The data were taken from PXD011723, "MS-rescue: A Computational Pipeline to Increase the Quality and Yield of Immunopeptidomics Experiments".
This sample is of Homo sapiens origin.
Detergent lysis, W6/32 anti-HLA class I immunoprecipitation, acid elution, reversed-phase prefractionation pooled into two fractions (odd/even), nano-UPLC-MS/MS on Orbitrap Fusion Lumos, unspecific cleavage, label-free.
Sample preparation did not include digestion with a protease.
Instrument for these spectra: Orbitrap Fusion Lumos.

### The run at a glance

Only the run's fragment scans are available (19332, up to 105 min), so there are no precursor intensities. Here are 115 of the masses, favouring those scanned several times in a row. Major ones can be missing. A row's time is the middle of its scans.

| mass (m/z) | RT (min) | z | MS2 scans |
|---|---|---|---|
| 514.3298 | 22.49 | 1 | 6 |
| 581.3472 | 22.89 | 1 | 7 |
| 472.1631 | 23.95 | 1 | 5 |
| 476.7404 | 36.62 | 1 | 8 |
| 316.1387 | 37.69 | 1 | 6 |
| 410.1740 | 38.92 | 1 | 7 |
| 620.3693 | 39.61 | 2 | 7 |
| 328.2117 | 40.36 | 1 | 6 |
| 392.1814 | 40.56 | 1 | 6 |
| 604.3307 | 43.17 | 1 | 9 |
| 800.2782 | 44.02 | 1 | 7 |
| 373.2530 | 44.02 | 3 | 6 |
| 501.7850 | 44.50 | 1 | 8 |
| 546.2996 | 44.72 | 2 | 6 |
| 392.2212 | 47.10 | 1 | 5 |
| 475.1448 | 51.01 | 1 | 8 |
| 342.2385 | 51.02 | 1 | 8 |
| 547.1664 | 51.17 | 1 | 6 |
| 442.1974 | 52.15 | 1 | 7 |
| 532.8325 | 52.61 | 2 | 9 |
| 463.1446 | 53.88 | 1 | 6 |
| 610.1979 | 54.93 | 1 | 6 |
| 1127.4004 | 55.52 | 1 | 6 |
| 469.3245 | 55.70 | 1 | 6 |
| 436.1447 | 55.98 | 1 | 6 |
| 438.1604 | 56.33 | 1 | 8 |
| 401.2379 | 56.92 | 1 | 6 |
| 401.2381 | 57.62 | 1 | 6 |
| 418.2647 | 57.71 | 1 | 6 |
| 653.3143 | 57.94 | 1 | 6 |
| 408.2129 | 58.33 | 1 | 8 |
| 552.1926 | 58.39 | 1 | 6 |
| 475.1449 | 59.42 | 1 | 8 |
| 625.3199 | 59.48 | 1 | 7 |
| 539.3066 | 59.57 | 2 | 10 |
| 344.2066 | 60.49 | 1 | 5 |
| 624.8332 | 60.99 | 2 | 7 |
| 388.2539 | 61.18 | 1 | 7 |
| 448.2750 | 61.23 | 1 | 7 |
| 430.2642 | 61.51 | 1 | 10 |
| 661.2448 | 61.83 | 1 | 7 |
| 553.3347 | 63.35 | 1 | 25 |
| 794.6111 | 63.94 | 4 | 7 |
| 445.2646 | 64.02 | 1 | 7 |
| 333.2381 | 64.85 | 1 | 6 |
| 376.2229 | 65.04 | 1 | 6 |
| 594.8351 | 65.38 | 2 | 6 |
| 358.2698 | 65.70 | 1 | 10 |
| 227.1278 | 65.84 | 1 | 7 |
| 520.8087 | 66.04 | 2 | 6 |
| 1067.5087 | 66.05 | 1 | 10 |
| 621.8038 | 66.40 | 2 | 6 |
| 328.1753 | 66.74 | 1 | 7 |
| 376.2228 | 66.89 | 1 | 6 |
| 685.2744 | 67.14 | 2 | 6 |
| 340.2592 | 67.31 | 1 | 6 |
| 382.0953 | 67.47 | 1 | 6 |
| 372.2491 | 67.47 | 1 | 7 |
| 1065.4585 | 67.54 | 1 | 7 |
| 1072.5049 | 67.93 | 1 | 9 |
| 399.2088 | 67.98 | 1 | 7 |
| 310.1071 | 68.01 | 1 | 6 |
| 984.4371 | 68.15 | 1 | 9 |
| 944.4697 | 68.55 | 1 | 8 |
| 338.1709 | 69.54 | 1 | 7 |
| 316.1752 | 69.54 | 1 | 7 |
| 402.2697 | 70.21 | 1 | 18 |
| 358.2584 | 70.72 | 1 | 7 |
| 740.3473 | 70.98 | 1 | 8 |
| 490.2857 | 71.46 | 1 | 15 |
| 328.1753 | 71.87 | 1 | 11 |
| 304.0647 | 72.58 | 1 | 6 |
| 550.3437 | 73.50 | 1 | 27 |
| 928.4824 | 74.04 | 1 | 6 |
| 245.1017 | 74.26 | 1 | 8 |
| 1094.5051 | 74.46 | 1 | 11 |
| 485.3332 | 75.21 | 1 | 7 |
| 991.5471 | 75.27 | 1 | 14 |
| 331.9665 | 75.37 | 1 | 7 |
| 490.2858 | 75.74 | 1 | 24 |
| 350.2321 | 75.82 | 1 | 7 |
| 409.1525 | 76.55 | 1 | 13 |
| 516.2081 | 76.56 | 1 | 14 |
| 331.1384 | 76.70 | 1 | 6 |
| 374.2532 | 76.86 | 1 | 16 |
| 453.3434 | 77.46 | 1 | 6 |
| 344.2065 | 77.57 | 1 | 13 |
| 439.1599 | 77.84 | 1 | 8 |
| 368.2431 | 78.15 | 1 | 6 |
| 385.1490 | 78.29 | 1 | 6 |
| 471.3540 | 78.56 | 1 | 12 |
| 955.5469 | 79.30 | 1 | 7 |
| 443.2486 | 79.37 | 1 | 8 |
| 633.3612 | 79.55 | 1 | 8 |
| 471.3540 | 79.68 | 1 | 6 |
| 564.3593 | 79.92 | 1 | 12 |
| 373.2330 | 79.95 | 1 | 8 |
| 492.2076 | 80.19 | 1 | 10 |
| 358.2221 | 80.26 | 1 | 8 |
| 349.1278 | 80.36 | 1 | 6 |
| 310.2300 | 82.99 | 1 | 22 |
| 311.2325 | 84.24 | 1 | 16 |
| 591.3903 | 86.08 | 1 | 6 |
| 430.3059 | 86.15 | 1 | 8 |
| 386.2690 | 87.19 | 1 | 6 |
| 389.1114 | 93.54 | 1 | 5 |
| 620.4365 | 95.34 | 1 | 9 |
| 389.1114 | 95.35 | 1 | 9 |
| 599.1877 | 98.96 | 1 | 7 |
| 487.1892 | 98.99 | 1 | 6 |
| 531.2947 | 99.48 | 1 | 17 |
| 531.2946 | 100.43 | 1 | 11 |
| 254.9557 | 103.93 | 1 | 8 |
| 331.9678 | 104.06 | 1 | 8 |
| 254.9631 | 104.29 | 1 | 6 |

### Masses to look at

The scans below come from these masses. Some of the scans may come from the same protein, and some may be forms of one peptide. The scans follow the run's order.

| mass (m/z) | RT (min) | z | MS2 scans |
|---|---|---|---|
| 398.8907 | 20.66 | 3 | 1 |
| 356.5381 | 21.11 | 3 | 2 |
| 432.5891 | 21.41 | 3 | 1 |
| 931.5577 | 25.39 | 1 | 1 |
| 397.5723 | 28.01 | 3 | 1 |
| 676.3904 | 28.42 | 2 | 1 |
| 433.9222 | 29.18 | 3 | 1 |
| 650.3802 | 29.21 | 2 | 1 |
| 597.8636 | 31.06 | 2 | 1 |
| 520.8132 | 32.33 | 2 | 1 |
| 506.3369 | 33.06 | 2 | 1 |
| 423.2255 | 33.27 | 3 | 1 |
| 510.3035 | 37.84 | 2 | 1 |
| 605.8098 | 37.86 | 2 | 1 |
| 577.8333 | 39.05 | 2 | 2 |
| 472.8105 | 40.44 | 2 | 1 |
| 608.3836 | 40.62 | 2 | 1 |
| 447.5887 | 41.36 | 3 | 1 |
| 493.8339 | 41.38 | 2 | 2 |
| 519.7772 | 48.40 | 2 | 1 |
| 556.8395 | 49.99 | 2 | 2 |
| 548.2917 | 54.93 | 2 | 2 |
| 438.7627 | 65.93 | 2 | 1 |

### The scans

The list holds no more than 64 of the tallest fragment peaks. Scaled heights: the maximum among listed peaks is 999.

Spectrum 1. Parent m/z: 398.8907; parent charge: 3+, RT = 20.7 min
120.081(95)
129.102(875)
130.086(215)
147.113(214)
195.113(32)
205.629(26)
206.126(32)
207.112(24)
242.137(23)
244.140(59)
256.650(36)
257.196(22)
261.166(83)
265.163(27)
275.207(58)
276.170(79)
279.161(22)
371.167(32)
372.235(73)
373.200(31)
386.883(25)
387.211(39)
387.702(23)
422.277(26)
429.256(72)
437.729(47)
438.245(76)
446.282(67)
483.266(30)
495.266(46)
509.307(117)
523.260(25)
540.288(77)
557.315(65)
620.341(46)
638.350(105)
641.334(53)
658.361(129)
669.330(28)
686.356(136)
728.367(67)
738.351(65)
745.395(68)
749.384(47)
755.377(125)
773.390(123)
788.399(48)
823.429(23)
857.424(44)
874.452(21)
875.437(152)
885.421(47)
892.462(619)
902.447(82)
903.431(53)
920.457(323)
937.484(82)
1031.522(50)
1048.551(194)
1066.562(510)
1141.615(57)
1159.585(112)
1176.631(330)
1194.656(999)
Interpreted peaks: 120.08: Imm-F, 129.10: y1-H2O, 130.09: y1-NH3, 147.11: y1, 206.13: b4-H2O^2, 244.14: b2, 257.20: y2-H2O, 275.21: y2, 279.16: b5^2, 372.24: b3, 422.28: y3, 429.26: b4, 509.31: y4, 540.29: b5-NH3, 557.32: b5, 620.34: y5-H2O, 638.35: y5, 658.36: a6, 669.33: b6-NH3, 686.36: b6, 745.40: a7, 749.38: y6-NH3, 755.38: b7-H2O, 773.39: b7, 823.43: y7, 892.46: a8, 902.45: b8-H2O, 903.43: b8-NH3, 920.46: b8, 1031.52: b9-NH3, 1048.55: b9, 1194.66: precursor
Rank 1: RSKGQESFKK
Conf.: 0.99
Source protein: Nucleophosmin (NPM1, P06748)

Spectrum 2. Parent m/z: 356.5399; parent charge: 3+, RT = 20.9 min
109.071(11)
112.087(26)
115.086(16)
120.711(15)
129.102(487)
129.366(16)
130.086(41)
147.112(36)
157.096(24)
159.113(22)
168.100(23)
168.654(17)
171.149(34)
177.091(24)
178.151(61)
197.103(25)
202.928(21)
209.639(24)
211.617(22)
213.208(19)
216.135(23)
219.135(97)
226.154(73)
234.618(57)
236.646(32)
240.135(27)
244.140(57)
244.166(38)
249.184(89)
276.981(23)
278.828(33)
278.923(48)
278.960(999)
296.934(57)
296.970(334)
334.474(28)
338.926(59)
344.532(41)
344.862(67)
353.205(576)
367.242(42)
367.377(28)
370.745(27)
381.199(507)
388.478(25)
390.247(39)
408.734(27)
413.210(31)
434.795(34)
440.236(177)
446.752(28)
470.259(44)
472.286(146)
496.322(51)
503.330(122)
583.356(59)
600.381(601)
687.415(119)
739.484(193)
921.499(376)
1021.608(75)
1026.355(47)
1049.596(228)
Interpreted peaks: 112.09: Imm-R-NH3, 129.10: y1-H2O, 130.09: y1-NH3, 147.11: y1, 216.14: y2-H2O, 234.62: b4^2, 244.14: b2, 353.21: a3, 367.24: int. PLR, 381.20: b3, 390.25: y3, 408.73: b7-H2O^2, 503.33: y4, 583.36: y5-NH3, 600.38: y5, 687.42: y6, 921.50: b8
Rank 1: RSHSPLRSK
Conf.: 0.95
Source protein: Apoptotic chromatin condensation inducer in the nucleus (ACIN1, Q9UKV3)

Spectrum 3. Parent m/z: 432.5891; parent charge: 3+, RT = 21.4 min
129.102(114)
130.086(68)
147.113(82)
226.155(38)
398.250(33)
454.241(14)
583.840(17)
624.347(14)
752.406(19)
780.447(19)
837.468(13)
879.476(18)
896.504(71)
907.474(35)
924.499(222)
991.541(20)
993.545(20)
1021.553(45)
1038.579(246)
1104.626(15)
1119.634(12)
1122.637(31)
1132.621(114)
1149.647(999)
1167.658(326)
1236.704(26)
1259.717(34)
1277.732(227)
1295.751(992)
Interpreted peaks: 129.10: y1-H2O, 130.09: y1-NH3, 147.11: y1, 226.16: int. PK, 398.25: b3, 454.24: b8-NH3^2, 624.35: b5, 780.45: b6, 837.47: b7, 896.50: a8, 907.47: b8-NH3, 924.50: b8, 1021.55: b9, 1132.62: b10-NH3, 1149.65: b10, 1295.75: precursor
Rank 1: RLQPERGSPKK
Conf.: 0.99
Source protein: Apoptotic chromatin condensation inducer in the nucleus (ACIN1, Q9UKV3)

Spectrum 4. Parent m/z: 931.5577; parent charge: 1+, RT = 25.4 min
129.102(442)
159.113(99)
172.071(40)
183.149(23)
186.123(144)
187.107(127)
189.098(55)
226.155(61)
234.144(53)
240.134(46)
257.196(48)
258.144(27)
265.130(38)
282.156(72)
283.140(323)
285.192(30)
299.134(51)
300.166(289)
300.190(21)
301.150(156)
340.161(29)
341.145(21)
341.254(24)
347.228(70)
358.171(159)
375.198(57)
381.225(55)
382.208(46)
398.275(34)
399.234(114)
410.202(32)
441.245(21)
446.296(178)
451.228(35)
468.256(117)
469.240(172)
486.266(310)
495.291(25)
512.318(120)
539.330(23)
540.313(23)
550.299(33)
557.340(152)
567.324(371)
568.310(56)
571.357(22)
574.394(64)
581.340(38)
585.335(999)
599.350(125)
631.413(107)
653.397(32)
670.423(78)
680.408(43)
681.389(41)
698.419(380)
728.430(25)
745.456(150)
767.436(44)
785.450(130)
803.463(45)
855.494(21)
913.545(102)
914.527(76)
Interpreted peaks: 129.10: y1-H2O, 159.11: a2, 172.07: int. NG, 186.12: int. GK, 187.11: b2, 234.14: y2, 285.19: int. GKV, 300.17: int. NGK, 300.19: int. VLS, 301.15: b3, 340.16: b4-H2O, 341.15: b4-NH3, 341.25: int. KVL, 347.23: y3, 358.17: b4, 398.28: int. GKVL, 399.23: int. VNGK, 446.30: y4, 468.26: b5-H2O, 469.24: b5-NH3, 486.27: b5, 557.34: a6, 567.32: b6-H2O, 568.31: b6-NH3, 574.39: y5, 585.34: b6, 631.41: y6, 670.42: a7, 680.41: b7-H2O, 681.39: b7-NH3, 698.42: b7, 728.43: y7-NH3, 745.46: y7, 767.44: b8-H2O, 785.45: b8, 913.55: precursor-H2O, 914.53: precursor-NH3
Rank 1: SVNGKVLSK
Conf.: 0.99
Source protein: BOS complex subunit NOMO1 (NOMO1, Q15155) (or a close relative)

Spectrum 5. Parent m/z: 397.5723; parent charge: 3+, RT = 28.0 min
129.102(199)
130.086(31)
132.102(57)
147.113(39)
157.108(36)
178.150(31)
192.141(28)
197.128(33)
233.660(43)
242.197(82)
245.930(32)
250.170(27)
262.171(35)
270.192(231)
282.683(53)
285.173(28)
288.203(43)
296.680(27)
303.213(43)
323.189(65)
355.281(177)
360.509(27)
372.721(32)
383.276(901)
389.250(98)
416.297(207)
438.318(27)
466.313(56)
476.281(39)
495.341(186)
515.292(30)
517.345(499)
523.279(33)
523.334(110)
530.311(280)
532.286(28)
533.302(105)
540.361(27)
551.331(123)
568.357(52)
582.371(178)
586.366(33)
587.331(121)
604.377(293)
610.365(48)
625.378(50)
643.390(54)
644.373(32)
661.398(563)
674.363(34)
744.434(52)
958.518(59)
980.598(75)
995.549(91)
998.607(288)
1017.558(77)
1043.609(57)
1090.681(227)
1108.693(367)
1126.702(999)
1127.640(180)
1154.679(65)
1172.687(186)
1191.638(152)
Interpreted peaks: 129.10: y1-H2O, 130.09: y1-NH3, 147.11: y1, 192.14: b3^2, 242.20: a2, 250.17: y4-H2O^2, 270.19: b2, 303.21: y2, 355.28: a3, 383.28: b3, 416.30: y3, 466.31: b4-CH4SO, 517.35: y4, 523.33: b5-CH4SO, 530.31: b4, 586.37: y5-H2O, 587.33: b5, 604.38: y5, 610.37: b6-CH4SO, 643.39: y6-H2O, 644.37: y6-NH3, 661.40: y6, 674.36: b6, 744.43: y7-CH4SO, 980.60: b9-CH4SO
Rank 1: RILM[+15.9949]GSTLRK
Conf.: 0.99
Source protein: cAMP-dependent protein kinase type I-beta regulatory subunit (PRKAR1B, P31321) (or a close relative)

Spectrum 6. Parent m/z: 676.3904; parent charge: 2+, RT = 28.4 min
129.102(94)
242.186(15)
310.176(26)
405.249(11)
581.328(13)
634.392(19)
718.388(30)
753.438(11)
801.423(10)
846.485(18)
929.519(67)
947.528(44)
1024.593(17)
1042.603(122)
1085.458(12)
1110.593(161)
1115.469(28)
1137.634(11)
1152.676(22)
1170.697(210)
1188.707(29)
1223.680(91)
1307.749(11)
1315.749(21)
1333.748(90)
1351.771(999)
Interpreted peaks: 242.19: b2, 310.18: y2, 405.25: b3, 581.33: y5, 634.39: b5, 718.39: y6, 753.44: b6-H2O, 846.49: y7, 929.52: b8, 947.53: y8, 1024.59: b9-H2O, 1042.60: b9, 1110.59: y9, 1170.70: b10, 1223.68: y10, 1351.77: precursor
Rank 1: KLYTKHGTLKY
Conf.: 0.99
Source protein: BOS complex subunit NOMO1 (NOMO1, Q15155) (or a close relative)

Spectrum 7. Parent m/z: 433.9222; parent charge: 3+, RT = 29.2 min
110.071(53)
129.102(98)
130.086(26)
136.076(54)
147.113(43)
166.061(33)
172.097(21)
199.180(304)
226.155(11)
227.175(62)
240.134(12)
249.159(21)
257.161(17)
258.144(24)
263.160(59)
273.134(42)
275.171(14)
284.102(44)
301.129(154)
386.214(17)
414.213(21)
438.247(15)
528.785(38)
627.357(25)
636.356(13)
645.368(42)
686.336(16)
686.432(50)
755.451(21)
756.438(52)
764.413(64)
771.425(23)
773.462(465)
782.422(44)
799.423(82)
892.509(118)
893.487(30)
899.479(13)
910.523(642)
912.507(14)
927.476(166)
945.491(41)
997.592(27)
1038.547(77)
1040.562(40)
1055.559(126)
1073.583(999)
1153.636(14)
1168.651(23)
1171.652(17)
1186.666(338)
Interpreted peaks: 110.07: Imm-H, 129.10: y1-H2O, 130.09: y1-NH3, 136.08: Imm-Y, 147.11: y1, 199.18: a2, 227.18: b2, 257.16: y2-H2O, 258.14: y2-NH3, 273.13: int. YH-CO, 275.17: y2, 301.13: int. YH, 386.21: int. SARA, 414.21: int. IYH, 528.79: y9-NH3^2, 686.43: y6, 755.45: y7-H2O, 756.44: y7-NH3, 773.46: y7, 892.51: y8-H2O, 893.49: y8-NH3, 910.52: y8, 912.51: b8, 1073.58: y9, 1153.64: b10, 1168.65: y10-H2O, 1186.67: y10
Rank 1: LIYHSARAIQK
Conf.: 0.99
Source protein: Endoplasmic reticulum-Golgi intermediate compartment protein 3 (ERGIC3, Q9Y282)

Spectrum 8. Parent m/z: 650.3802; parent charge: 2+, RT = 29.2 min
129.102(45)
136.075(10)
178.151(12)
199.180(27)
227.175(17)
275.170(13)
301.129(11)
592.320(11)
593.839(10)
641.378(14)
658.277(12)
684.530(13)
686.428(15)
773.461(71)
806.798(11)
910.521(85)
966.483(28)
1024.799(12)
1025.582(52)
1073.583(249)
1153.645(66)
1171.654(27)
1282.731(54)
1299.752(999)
Same neutral mass as scan 7, at another charge and at about the same time. Recurring here: scan 7's b2, b10, y2, y6, y7, y8 and y9.
Interpreted peaks: 129.10: y1-H2O, 136.08: Imm-Y, 199.18: a2, 227.18: b2, 275.17: y2, 593.84: y10^2, 641.38: precursor-H2O^2, 686.43: y6, 773.46: y7, 910.52: y8, 1025.58: b9, 1073.58: y9, 1153.65: b10, 1299.75: precursor
Rank 1: LIYHSARAIQK
Conf.: 0.99
Source protein: Endoplasmic reticulum-Golgi intermediate compartment protein 3 (ERGIC3, Q9Y282)

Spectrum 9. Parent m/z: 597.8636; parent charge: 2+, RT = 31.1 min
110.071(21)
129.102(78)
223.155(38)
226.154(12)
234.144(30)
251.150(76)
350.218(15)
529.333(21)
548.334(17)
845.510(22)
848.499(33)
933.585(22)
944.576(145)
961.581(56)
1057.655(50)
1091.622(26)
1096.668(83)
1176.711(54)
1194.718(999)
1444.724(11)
Interpreted peaks: 110.07: Imm-H, 129.10: y1-H2O, 223.16: a2, 234.14: y2, 251.15: b2, 529.33: y10^2, 848.50: b8, 933.59: a9, 944.58: y9, 961.58: b9, 1057.66: y10, 1194.72: precursor
Rank 1: HIIEGKGLISK
Conf.: 0.90
Source protein: Regulator of G-protein signaling 3 (RGS3, P49796)

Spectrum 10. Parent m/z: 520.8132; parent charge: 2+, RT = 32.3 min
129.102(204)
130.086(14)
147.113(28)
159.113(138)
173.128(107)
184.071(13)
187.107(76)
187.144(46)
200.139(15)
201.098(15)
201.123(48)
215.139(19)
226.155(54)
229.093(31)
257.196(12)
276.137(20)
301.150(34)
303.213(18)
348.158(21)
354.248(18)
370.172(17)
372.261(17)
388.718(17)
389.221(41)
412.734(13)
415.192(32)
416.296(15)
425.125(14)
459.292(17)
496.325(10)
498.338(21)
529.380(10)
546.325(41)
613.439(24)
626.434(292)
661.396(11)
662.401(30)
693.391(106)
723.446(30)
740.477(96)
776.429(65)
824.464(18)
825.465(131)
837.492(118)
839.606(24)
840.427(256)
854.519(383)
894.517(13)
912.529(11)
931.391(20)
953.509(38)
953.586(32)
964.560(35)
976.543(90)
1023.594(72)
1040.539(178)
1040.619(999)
Interpreted peaks: 129.10: y1-H2O, 130.09: y1-NH3, 147.11: y1, 159.11: a2, 187.11: b2, 301.15: b3, 303.21: y2, 415.19: b4, 416.30: y3, 529.38: y4, 626.43: y5, 723.45: y6-NH3, 740.48: y6, 837.49: y7-NH3, 854.52: y7, 894.52: b8, 953.59: y8, 1040.62: precursor
Rank 1: SVNNPILRK
Conf.: 0.99
Source protein: MAP kinase-activated protein kinase 5 (MAPKAPK5, Q8IW41)

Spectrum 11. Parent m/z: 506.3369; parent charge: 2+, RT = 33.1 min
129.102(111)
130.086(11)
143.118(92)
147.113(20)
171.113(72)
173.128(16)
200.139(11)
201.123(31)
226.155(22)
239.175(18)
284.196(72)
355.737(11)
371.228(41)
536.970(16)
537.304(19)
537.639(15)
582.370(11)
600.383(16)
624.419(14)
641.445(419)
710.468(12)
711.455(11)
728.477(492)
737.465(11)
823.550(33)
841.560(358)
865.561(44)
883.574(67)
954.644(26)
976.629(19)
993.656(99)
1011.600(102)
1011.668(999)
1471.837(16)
Interpreted peaks: 129.10: y1-H2O, 130.09: y1-NH3, 143.12: a2, 147.11: y1, 171.11: b2, 173.13: int. LS-CO, 201.12: int. LS, 284.20: b3, 355.74: y6-H2O^2, 371.23: b4, 624.42: y5-NH3, 641.45: y5, 710.47: y6-H2O, 711.46: y6-NH3, 728.48: y6, 737.47: b7, 823.55: y7-H2O, 841.56: y7, 865.56: b8, 954.64: y8, 1011.67: precursor
Rank 1: GLLSPLRKK
Conf.: 0.99
Source protein: E3 ubiquitin-protein ligase listerin (LTN1, O94822)

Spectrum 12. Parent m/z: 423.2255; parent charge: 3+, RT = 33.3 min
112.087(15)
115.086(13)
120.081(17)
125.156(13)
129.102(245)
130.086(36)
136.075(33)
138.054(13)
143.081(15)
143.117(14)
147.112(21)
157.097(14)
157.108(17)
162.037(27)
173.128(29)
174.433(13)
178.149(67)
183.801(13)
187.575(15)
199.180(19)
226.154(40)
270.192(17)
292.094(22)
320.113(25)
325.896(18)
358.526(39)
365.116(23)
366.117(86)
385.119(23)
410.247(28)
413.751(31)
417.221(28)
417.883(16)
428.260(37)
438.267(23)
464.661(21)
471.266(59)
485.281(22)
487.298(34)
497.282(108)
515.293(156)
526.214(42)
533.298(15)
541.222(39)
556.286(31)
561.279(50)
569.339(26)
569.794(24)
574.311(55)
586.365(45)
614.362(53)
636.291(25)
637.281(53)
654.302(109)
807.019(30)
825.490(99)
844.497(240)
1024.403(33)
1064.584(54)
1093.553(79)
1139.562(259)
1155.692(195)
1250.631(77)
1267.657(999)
Interpreted peaks: none
Rank 1: not identified

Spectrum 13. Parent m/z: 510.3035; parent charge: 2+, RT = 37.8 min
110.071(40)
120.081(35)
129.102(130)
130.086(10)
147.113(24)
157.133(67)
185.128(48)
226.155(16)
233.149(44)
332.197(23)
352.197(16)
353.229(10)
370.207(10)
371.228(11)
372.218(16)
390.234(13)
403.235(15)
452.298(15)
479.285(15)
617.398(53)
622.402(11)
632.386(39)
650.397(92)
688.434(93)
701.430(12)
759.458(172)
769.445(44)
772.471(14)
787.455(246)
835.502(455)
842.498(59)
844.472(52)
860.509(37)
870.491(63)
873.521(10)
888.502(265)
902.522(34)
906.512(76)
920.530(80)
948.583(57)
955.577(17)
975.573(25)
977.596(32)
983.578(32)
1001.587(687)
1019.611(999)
Interpreted peaks: 110.07: Imm-H, 233.15: y2, 352.20: y3-H2O, 353.23: b3, 370.21: y3, 403.24: y7-H2O^2, 452.30: b4, 622.40: a6, 632.39: b6-H2O, 650.40: b6, 759.46: a7, 769.45: b7-H2O, 787.46: b7, 860.51: a8, 870.49: b8-H2O, 888.50: b8, 902.52: y8-H2O, 920.53: y8
Rank 1: VPRVPTHTL
Conf.: 0.99
Source protein: Ankyrin repeat and KH domain-containing protein 1 (ANKHD1, Q8IWZ3)
Likely co-fragmented peptide: ALFAKVAATK, 2+, precursor 510.32. Ions: 147.11: y1, 185.13: b2, 332.20: b3, 390.23: y4, 617.40: y6, 688.43: y7, 701.43: b7, 772.47: b8, 835.50: y8, 873.52: b9, 948.58: y9

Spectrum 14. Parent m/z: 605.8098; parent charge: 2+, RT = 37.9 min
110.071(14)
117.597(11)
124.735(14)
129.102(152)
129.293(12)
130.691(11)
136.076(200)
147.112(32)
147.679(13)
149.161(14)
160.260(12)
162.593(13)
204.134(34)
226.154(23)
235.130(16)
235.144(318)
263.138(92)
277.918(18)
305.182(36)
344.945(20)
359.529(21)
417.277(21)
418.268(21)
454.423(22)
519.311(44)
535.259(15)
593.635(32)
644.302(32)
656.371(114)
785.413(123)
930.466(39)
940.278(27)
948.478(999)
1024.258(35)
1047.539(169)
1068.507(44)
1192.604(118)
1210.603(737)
Interpreted peaks: 110.07: Imm-H, 129.10: y1-H2O, 136.08: Imm-Y, 147.11: y1, 204.13: y2, 235.14: a2, 263.14: b2, 305.18: y3, 418.27: y4, 519.31: y5, 656.37: y6, 785.41: y7, 930.47: y8-H2O, 948.48: y8, 1047.54: y9, 1210.60: precursor
Rank 1: YVYEHTLTGK
Conf.: 0.99
Source protein: Antizyme inhibitor 1 (AZIN1, O14977)

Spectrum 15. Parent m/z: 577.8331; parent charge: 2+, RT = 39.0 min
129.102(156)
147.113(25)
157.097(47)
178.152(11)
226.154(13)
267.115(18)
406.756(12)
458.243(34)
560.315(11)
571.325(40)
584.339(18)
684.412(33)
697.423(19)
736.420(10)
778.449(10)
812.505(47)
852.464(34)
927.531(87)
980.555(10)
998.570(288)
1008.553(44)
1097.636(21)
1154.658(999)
Interpreted peaks: 129.10: a2, 157.10: b2, 458.24: b5, 571.33: b6, 584.34: y5, 684.41: b7, 697.42: y6, 927.53: y8, 980.56: y9-H2O, 998.57: y9, 1097.64: y10, 1154.66: precursor
Rank 1: GVAMVLLHTTI
Conf.: 0.99
Source protein: Protein-cysteine N-palmitoyltransferase HHAT (HHAT, Q5VTY9)

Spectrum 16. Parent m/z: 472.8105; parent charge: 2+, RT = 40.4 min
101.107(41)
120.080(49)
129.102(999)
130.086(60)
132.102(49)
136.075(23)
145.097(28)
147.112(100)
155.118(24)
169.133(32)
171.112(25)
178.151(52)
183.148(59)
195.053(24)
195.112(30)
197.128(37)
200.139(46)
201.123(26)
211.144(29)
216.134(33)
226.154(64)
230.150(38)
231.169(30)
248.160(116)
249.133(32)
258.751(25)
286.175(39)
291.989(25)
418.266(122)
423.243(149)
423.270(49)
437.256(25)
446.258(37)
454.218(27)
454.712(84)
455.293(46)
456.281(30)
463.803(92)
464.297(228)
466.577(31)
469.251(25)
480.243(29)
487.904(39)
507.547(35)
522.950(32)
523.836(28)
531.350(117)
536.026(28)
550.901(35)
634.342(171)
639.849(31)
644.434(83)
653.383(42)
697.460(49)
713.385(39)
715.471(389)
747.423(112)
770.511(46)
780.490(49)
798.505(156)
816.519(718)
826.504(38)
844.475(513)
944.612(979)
Interpreted peaks: 101.11: a1, 129.10: y1-H2O, 130.09: y1-NH3, 147.11: y1, 201.12: y4-NH3^2, 230.15: b2, 248.16: y2, 286.18: int. TAL, 418.27: y4, 463.80: precursor-H2O^2, 464.30: precursor-NH3^2, 531.35: y5, 644.43: y6, 697.46: b7, 715.47: y7, 770.51: a8, 780.49: b8-H2O, 798.51: b8, 816.52: y8, 944.61: precursor
Rank 1: KTALLGLTK
Conf.: 0.99
Source protein: Dehydrogenase/reductase SDR family member 4 (DHRS4, Q9BTZ2)

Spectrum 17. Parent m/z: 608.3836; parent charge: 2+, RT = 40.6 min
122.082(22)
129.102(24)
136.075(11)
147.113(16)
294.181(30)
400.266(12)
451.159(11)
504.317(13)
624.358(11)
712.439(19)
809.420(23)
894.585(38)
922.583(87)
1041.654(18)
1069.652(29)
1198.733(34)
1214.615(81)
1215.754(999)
Interpreted peaks: 129.10: y1-H2O, 147.11: y1, 294.18: y2, 504.32: y4, 712.44: b6, 894.59: a8, 922.58: b8, 1041.65: y9-H2O, 1069.65: b9, 1215.75: precursor
Rank 1: RVKTNLPIFK
Conf.: 0.90
Source protein: Sorting nexin-3 (SNX3, O60493)

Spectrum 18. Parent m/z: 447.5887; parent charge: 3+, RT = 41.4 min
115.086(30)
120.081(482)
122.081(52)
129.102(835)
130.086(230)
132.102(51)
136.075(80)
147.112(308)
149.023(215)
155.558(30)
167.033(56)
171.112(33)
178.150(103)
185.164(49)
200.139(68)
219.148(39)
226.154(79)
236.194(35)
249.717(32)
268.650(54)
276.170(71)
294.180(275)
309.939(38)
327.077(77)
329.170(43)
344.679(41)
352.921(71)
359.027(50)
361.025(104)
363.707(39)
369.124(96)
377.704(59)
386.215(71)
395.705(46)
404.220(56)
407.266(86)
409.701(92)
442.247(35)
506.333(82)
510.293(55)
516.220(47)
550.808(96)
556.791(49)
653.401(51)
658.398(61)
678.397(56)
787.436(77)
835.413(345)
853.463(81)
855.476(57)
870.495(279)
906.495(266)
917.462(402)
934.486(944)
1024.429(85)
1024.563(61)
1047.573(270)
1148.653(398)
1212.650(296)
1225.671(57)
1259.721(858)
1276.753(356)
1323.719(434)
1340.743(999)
Interpreted peaks: 120.08: Imm-F, 129.10: y1-H2O, 130.09: y1-NH3, 147.11: y1, 276.17: y2-H2O, 294.18: y2, 344.68: b6^2, 407.27: y3, 409.70: b7-NH3^2, 506.33: y4, 653.40: y5, 835.41: b7, 870.50: b8-CH4SO, 906.50: a8, 917.46: b8-NH3, 934.49: b8, 1047.57: b9, 1148.65: y10-CH4SO, 1212.65: y10, 1340.74: precursor
Rank 1: KM[+15.9949]RGQAFVIFK
Conf.: 0.99
Source protein: U1 small nuclear ribonucleoprotein A (SNRPA, P09012) (or a close relative)

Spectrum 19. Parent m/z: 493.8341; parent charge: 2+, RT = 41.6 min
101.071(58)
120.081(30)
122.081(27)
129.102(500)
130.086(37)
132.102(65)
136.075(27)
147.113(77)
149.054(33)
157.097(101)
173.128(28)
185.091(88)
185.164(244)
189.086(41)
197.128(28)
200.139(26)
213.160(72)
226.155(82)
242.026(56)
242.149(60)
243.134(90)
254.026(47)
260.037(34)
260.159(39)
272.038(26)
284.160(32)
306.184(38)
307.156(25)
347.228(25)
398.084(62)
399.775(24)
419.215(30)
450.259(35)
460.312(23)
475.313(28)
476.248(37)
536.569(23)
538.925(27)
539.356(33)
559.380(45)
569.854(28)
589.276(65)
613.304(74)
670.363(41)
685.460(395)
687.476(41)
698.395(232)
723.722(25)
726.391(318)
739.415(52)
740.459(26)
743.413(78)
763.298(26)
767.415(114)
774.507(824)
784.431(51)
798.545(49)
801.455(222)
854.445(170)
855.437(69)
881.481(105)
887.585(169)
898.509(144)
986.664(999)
Interpreted peaks: none
Rank 1: no peptide assigned

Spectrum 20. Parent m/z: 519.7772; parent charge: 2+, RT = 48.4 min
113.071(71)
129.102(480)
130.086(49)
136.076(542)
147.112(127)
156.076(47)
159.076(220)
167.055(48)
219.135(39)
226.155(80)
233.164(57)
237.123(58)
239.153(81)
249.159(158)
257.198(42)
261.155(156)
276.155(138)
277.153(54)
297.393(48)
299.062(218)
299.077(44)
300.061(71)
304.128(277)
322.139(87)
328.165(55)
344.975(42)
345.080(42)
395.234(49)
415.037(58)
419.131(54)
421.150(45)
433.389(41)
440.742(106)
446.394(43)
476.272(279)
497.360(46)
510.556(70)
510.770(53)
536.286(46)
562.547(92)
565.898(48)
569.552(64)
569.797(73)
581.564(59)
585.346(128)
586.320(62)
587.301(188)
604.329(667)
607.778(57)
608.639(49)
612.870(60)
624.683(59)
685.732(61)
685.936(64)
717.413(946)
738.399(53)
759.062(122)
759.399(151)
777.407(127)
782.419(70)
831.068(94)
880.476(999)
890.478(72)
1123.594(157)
Interpreted peaks: 129.10: y1-H2O, 130.09: y1-NH3, 136.08: Imm-Y, 147.11: y1, 159.08: b2, 249.16: int. YL-CO, 276.16: y2, 277.15: int. YL, 304.13: b3-H2O, 322.14: b3, 440.74: y7^2, 476.27: y4, 510.77: precursor-H2O^2, 586.32: y5-H2O, 587.30: y5-NH3, 604.33: y5, 717.41: y6, 880.48: y7
Rank 1: GTYLQSIEK
Conf.: 0.99
Source protein: Kelch-like protein 23 (KLHL23, Q8NBE8)

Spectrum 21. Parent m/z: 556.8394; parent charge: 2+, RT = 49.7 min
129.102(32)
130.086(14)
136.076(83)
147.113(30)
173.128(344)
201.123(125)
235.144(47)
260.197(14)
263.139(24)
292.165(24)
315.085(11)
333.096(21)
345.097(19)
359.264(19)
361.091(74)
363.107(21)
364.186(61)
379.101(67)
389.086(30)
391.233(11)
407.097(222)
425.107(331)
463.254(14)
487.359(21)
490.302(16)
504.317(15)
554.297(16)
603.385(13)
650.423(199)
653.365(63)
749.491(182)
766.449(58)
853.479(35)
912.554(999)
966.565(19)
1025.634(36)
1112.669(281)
Interpreted peaks: 129.10: y1-H2O, 130.09: y1-NH3, 136.08: Imm-Y, 147.11: y1, 173.13: a2, 201.12: b2, 235.14: int. YV-CO, 260.20: y2, 263.14: int. YV, 292.17: int. YK, 359.26: y3, 364.19: b3, 391.23: int. VYK, 463.25: b4, 487.36: y4, 490.30: int. VYKV, 504.32: int. YKVL, 554.30: int. YVYK, 650.42: y5, 749.49: y6, 853.48: b7, 912.55: y7, 966.57: b8, 1025.63: y8, 1112.67: precursor
Rank 1: SIYVYKVLK
Conf.: 0.99
Source protein: Histone H2B type 1-J (H2BC11, P06899) (or a close relative)

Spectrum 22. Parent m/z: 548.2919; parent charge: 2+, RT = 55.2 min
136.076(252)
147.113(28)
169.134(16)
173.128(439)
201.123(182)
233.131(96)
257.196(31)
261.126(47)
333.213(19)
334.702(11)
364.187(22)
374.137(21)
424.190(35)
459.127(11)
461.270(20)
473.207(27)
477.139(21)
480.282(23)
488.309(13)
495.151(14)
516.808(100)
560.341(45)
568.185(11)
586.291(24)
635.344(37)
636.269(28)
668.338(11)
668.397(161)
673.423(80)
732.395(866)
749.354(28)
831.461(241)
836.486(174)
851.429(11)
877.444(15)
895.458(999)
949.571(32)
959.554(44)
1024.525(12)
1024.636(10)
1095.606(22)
Interpreted peaks: 136.08: Imm-Y, 147.11: y1, 173.13: a2, 201.12: b2, 364.19: b3, 374.14: int. PM[+15.9949]E, 473.21: int. PM[+15.9949]EV, 488.31: y4, 586.29: int. PM[+15.9949]EVL, 635.34: y5, 668.40: y6-CH4SO, 732.40: y6, 831.46: y7-CH4SO, 877.44: y7-H2O, 895.46: y7
Rank 1: SIYPM[+15.9949]EVLK
Conf.: 0.99
Source protein: Mitochondrial adenyl nucleotide antiporter SLC25A25 (SLC25A25, Q6KCM7)

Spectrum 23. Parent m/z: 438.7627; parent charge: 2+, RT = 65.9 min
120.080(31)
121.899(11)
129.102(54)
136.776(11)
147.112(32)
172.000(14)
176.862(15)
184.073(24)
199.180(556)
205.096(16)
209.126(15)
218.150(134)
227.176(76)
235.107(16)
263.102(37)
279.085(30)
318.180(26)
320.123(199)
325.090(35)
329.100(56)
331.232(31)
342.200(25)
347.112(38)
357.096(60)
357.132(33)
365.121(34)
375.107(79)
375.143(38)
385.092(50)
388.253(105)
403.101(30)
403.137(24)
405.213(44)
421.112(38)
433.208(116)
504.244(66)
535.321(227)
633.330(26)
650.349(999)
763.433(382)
Interpreted peaks: 120.08: Imm-F, 129.10: y1-H2O, 147.11: y1, 199.18: a2, 205.10: int. FG, 218.15: y2, 227.18: b2, 235.11: int. DF-CO, 263.10: int. DF, 318.18: int. FGL, 320.12: int. DFG, 331.23: y3, 342.20: b3, 388.25: y4, 433.21: int. IDFG, 535.32: y5, 633.33: y6-NH3, 650.35: y6, 763.43: y7
Rank 1: LIDFGLAK
Conf.: 0.65
Alternative assignments: IIDFGLAK [0.30]
The I/L forms fit the peaks equally well.
Source protein: Casein kinase I isoform alpha (CSNK1A1, P48729) (or a close relative)

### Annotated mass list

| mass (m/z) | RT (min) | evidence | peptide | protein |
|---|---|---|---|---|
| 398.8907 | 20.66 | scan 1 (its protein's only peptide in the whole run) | RSKGQESFKK | NPM1 (rests on one peptide) |
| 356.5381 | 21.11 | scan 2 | RSHSPLRSK | ACIN1 |
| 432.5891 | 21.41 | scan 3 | RLQPERGSPKK | ACIN1 |
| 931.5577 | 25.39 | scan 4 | SVNGKVLSK | NOMO1 (or a close relative) |
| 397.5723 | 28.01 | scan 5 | RILM[+15.9949]GSTLRK | PRKAR1B (or a close relative) |
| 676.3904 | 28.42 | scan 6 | KLYTKHGTLKY | NOMO1 (or a close relative) |
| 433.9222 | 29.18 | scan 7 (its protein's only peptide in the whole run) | LIYHSARAIQK | ERGIC3 (rests on one peptide) |
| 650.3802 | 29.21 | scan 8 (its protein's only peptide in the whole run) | LIYHSARAIQK | ERGIC3 (rests on one peptide) |
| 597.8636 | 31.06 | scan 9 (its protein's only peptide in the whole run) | HIIEGKGLISK | RGS3 (rests on one peptide) |
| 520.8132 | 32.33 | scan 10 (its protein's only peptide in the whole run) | SVNNPILRK | MAPKAPK5 (rests on one peptide) |
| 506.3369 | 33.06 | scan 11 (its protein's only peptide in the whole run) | GLLSPLRKK | LTN1 (rests on one peptide) |
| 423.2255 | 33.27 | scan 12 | no label | - |
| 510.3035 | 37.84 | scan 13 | VPRVPTHTL | ANKHD1 |
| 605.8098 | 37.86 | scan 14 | YVYEHTLTGK | AZIN1 |
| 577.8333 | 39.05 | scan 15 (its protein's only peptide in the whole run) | GVAMVLLHTTI | HHAT (rests on one peptide) |
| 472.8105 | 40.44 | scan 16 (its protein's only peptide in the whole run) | KTALLGLTK | DHRS4 (rests on one peptide) |
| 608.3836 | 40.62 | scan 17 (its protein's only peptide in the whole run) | RVKTNLPIFK | SNX3 (rests on one peptide) |
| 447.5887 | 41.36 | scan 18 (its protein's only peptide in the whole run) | KM[+15.9949]RGQAFVIFK | SNRPA (or a close relative) (rests on one peptide) |
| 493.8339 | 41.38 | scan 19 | no label | - |
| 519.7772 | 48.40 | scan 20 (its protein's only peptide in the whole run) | GTYLQSIEK | KLHL23 (rests on one peptide) |
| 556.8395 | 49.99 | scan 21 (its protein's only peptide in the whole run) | SIYVYKVLK | H2BC11 (or a close relative) (rests on one peptide) |
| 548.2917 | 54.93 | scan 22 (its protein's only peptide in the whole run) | SIYPM[+15.9949]EVLK | SLC25A25 (rests on one peptide) |
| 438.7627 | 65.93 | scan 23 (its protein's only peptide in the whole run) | LIDFGLAK (I or L uncertain) | CSNK1A1 (or a close relative) (rests on one peptide) |

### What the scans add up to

- Scans 2 and 3: 2 peptides of Apoptotic chromatin condensation inducer in the nucleus (ACIN1, Q9UKV3). These scans cover residues 602-610 and 722-732 of its 1341 residues.
- Scans 4 and 6: 2 peptides of BOS complex subunit NOMO1 (NOMO1, Q15155). These scans cover residues 57-67 and 130-138 of its 1222 residues. Each could also come from a close relative.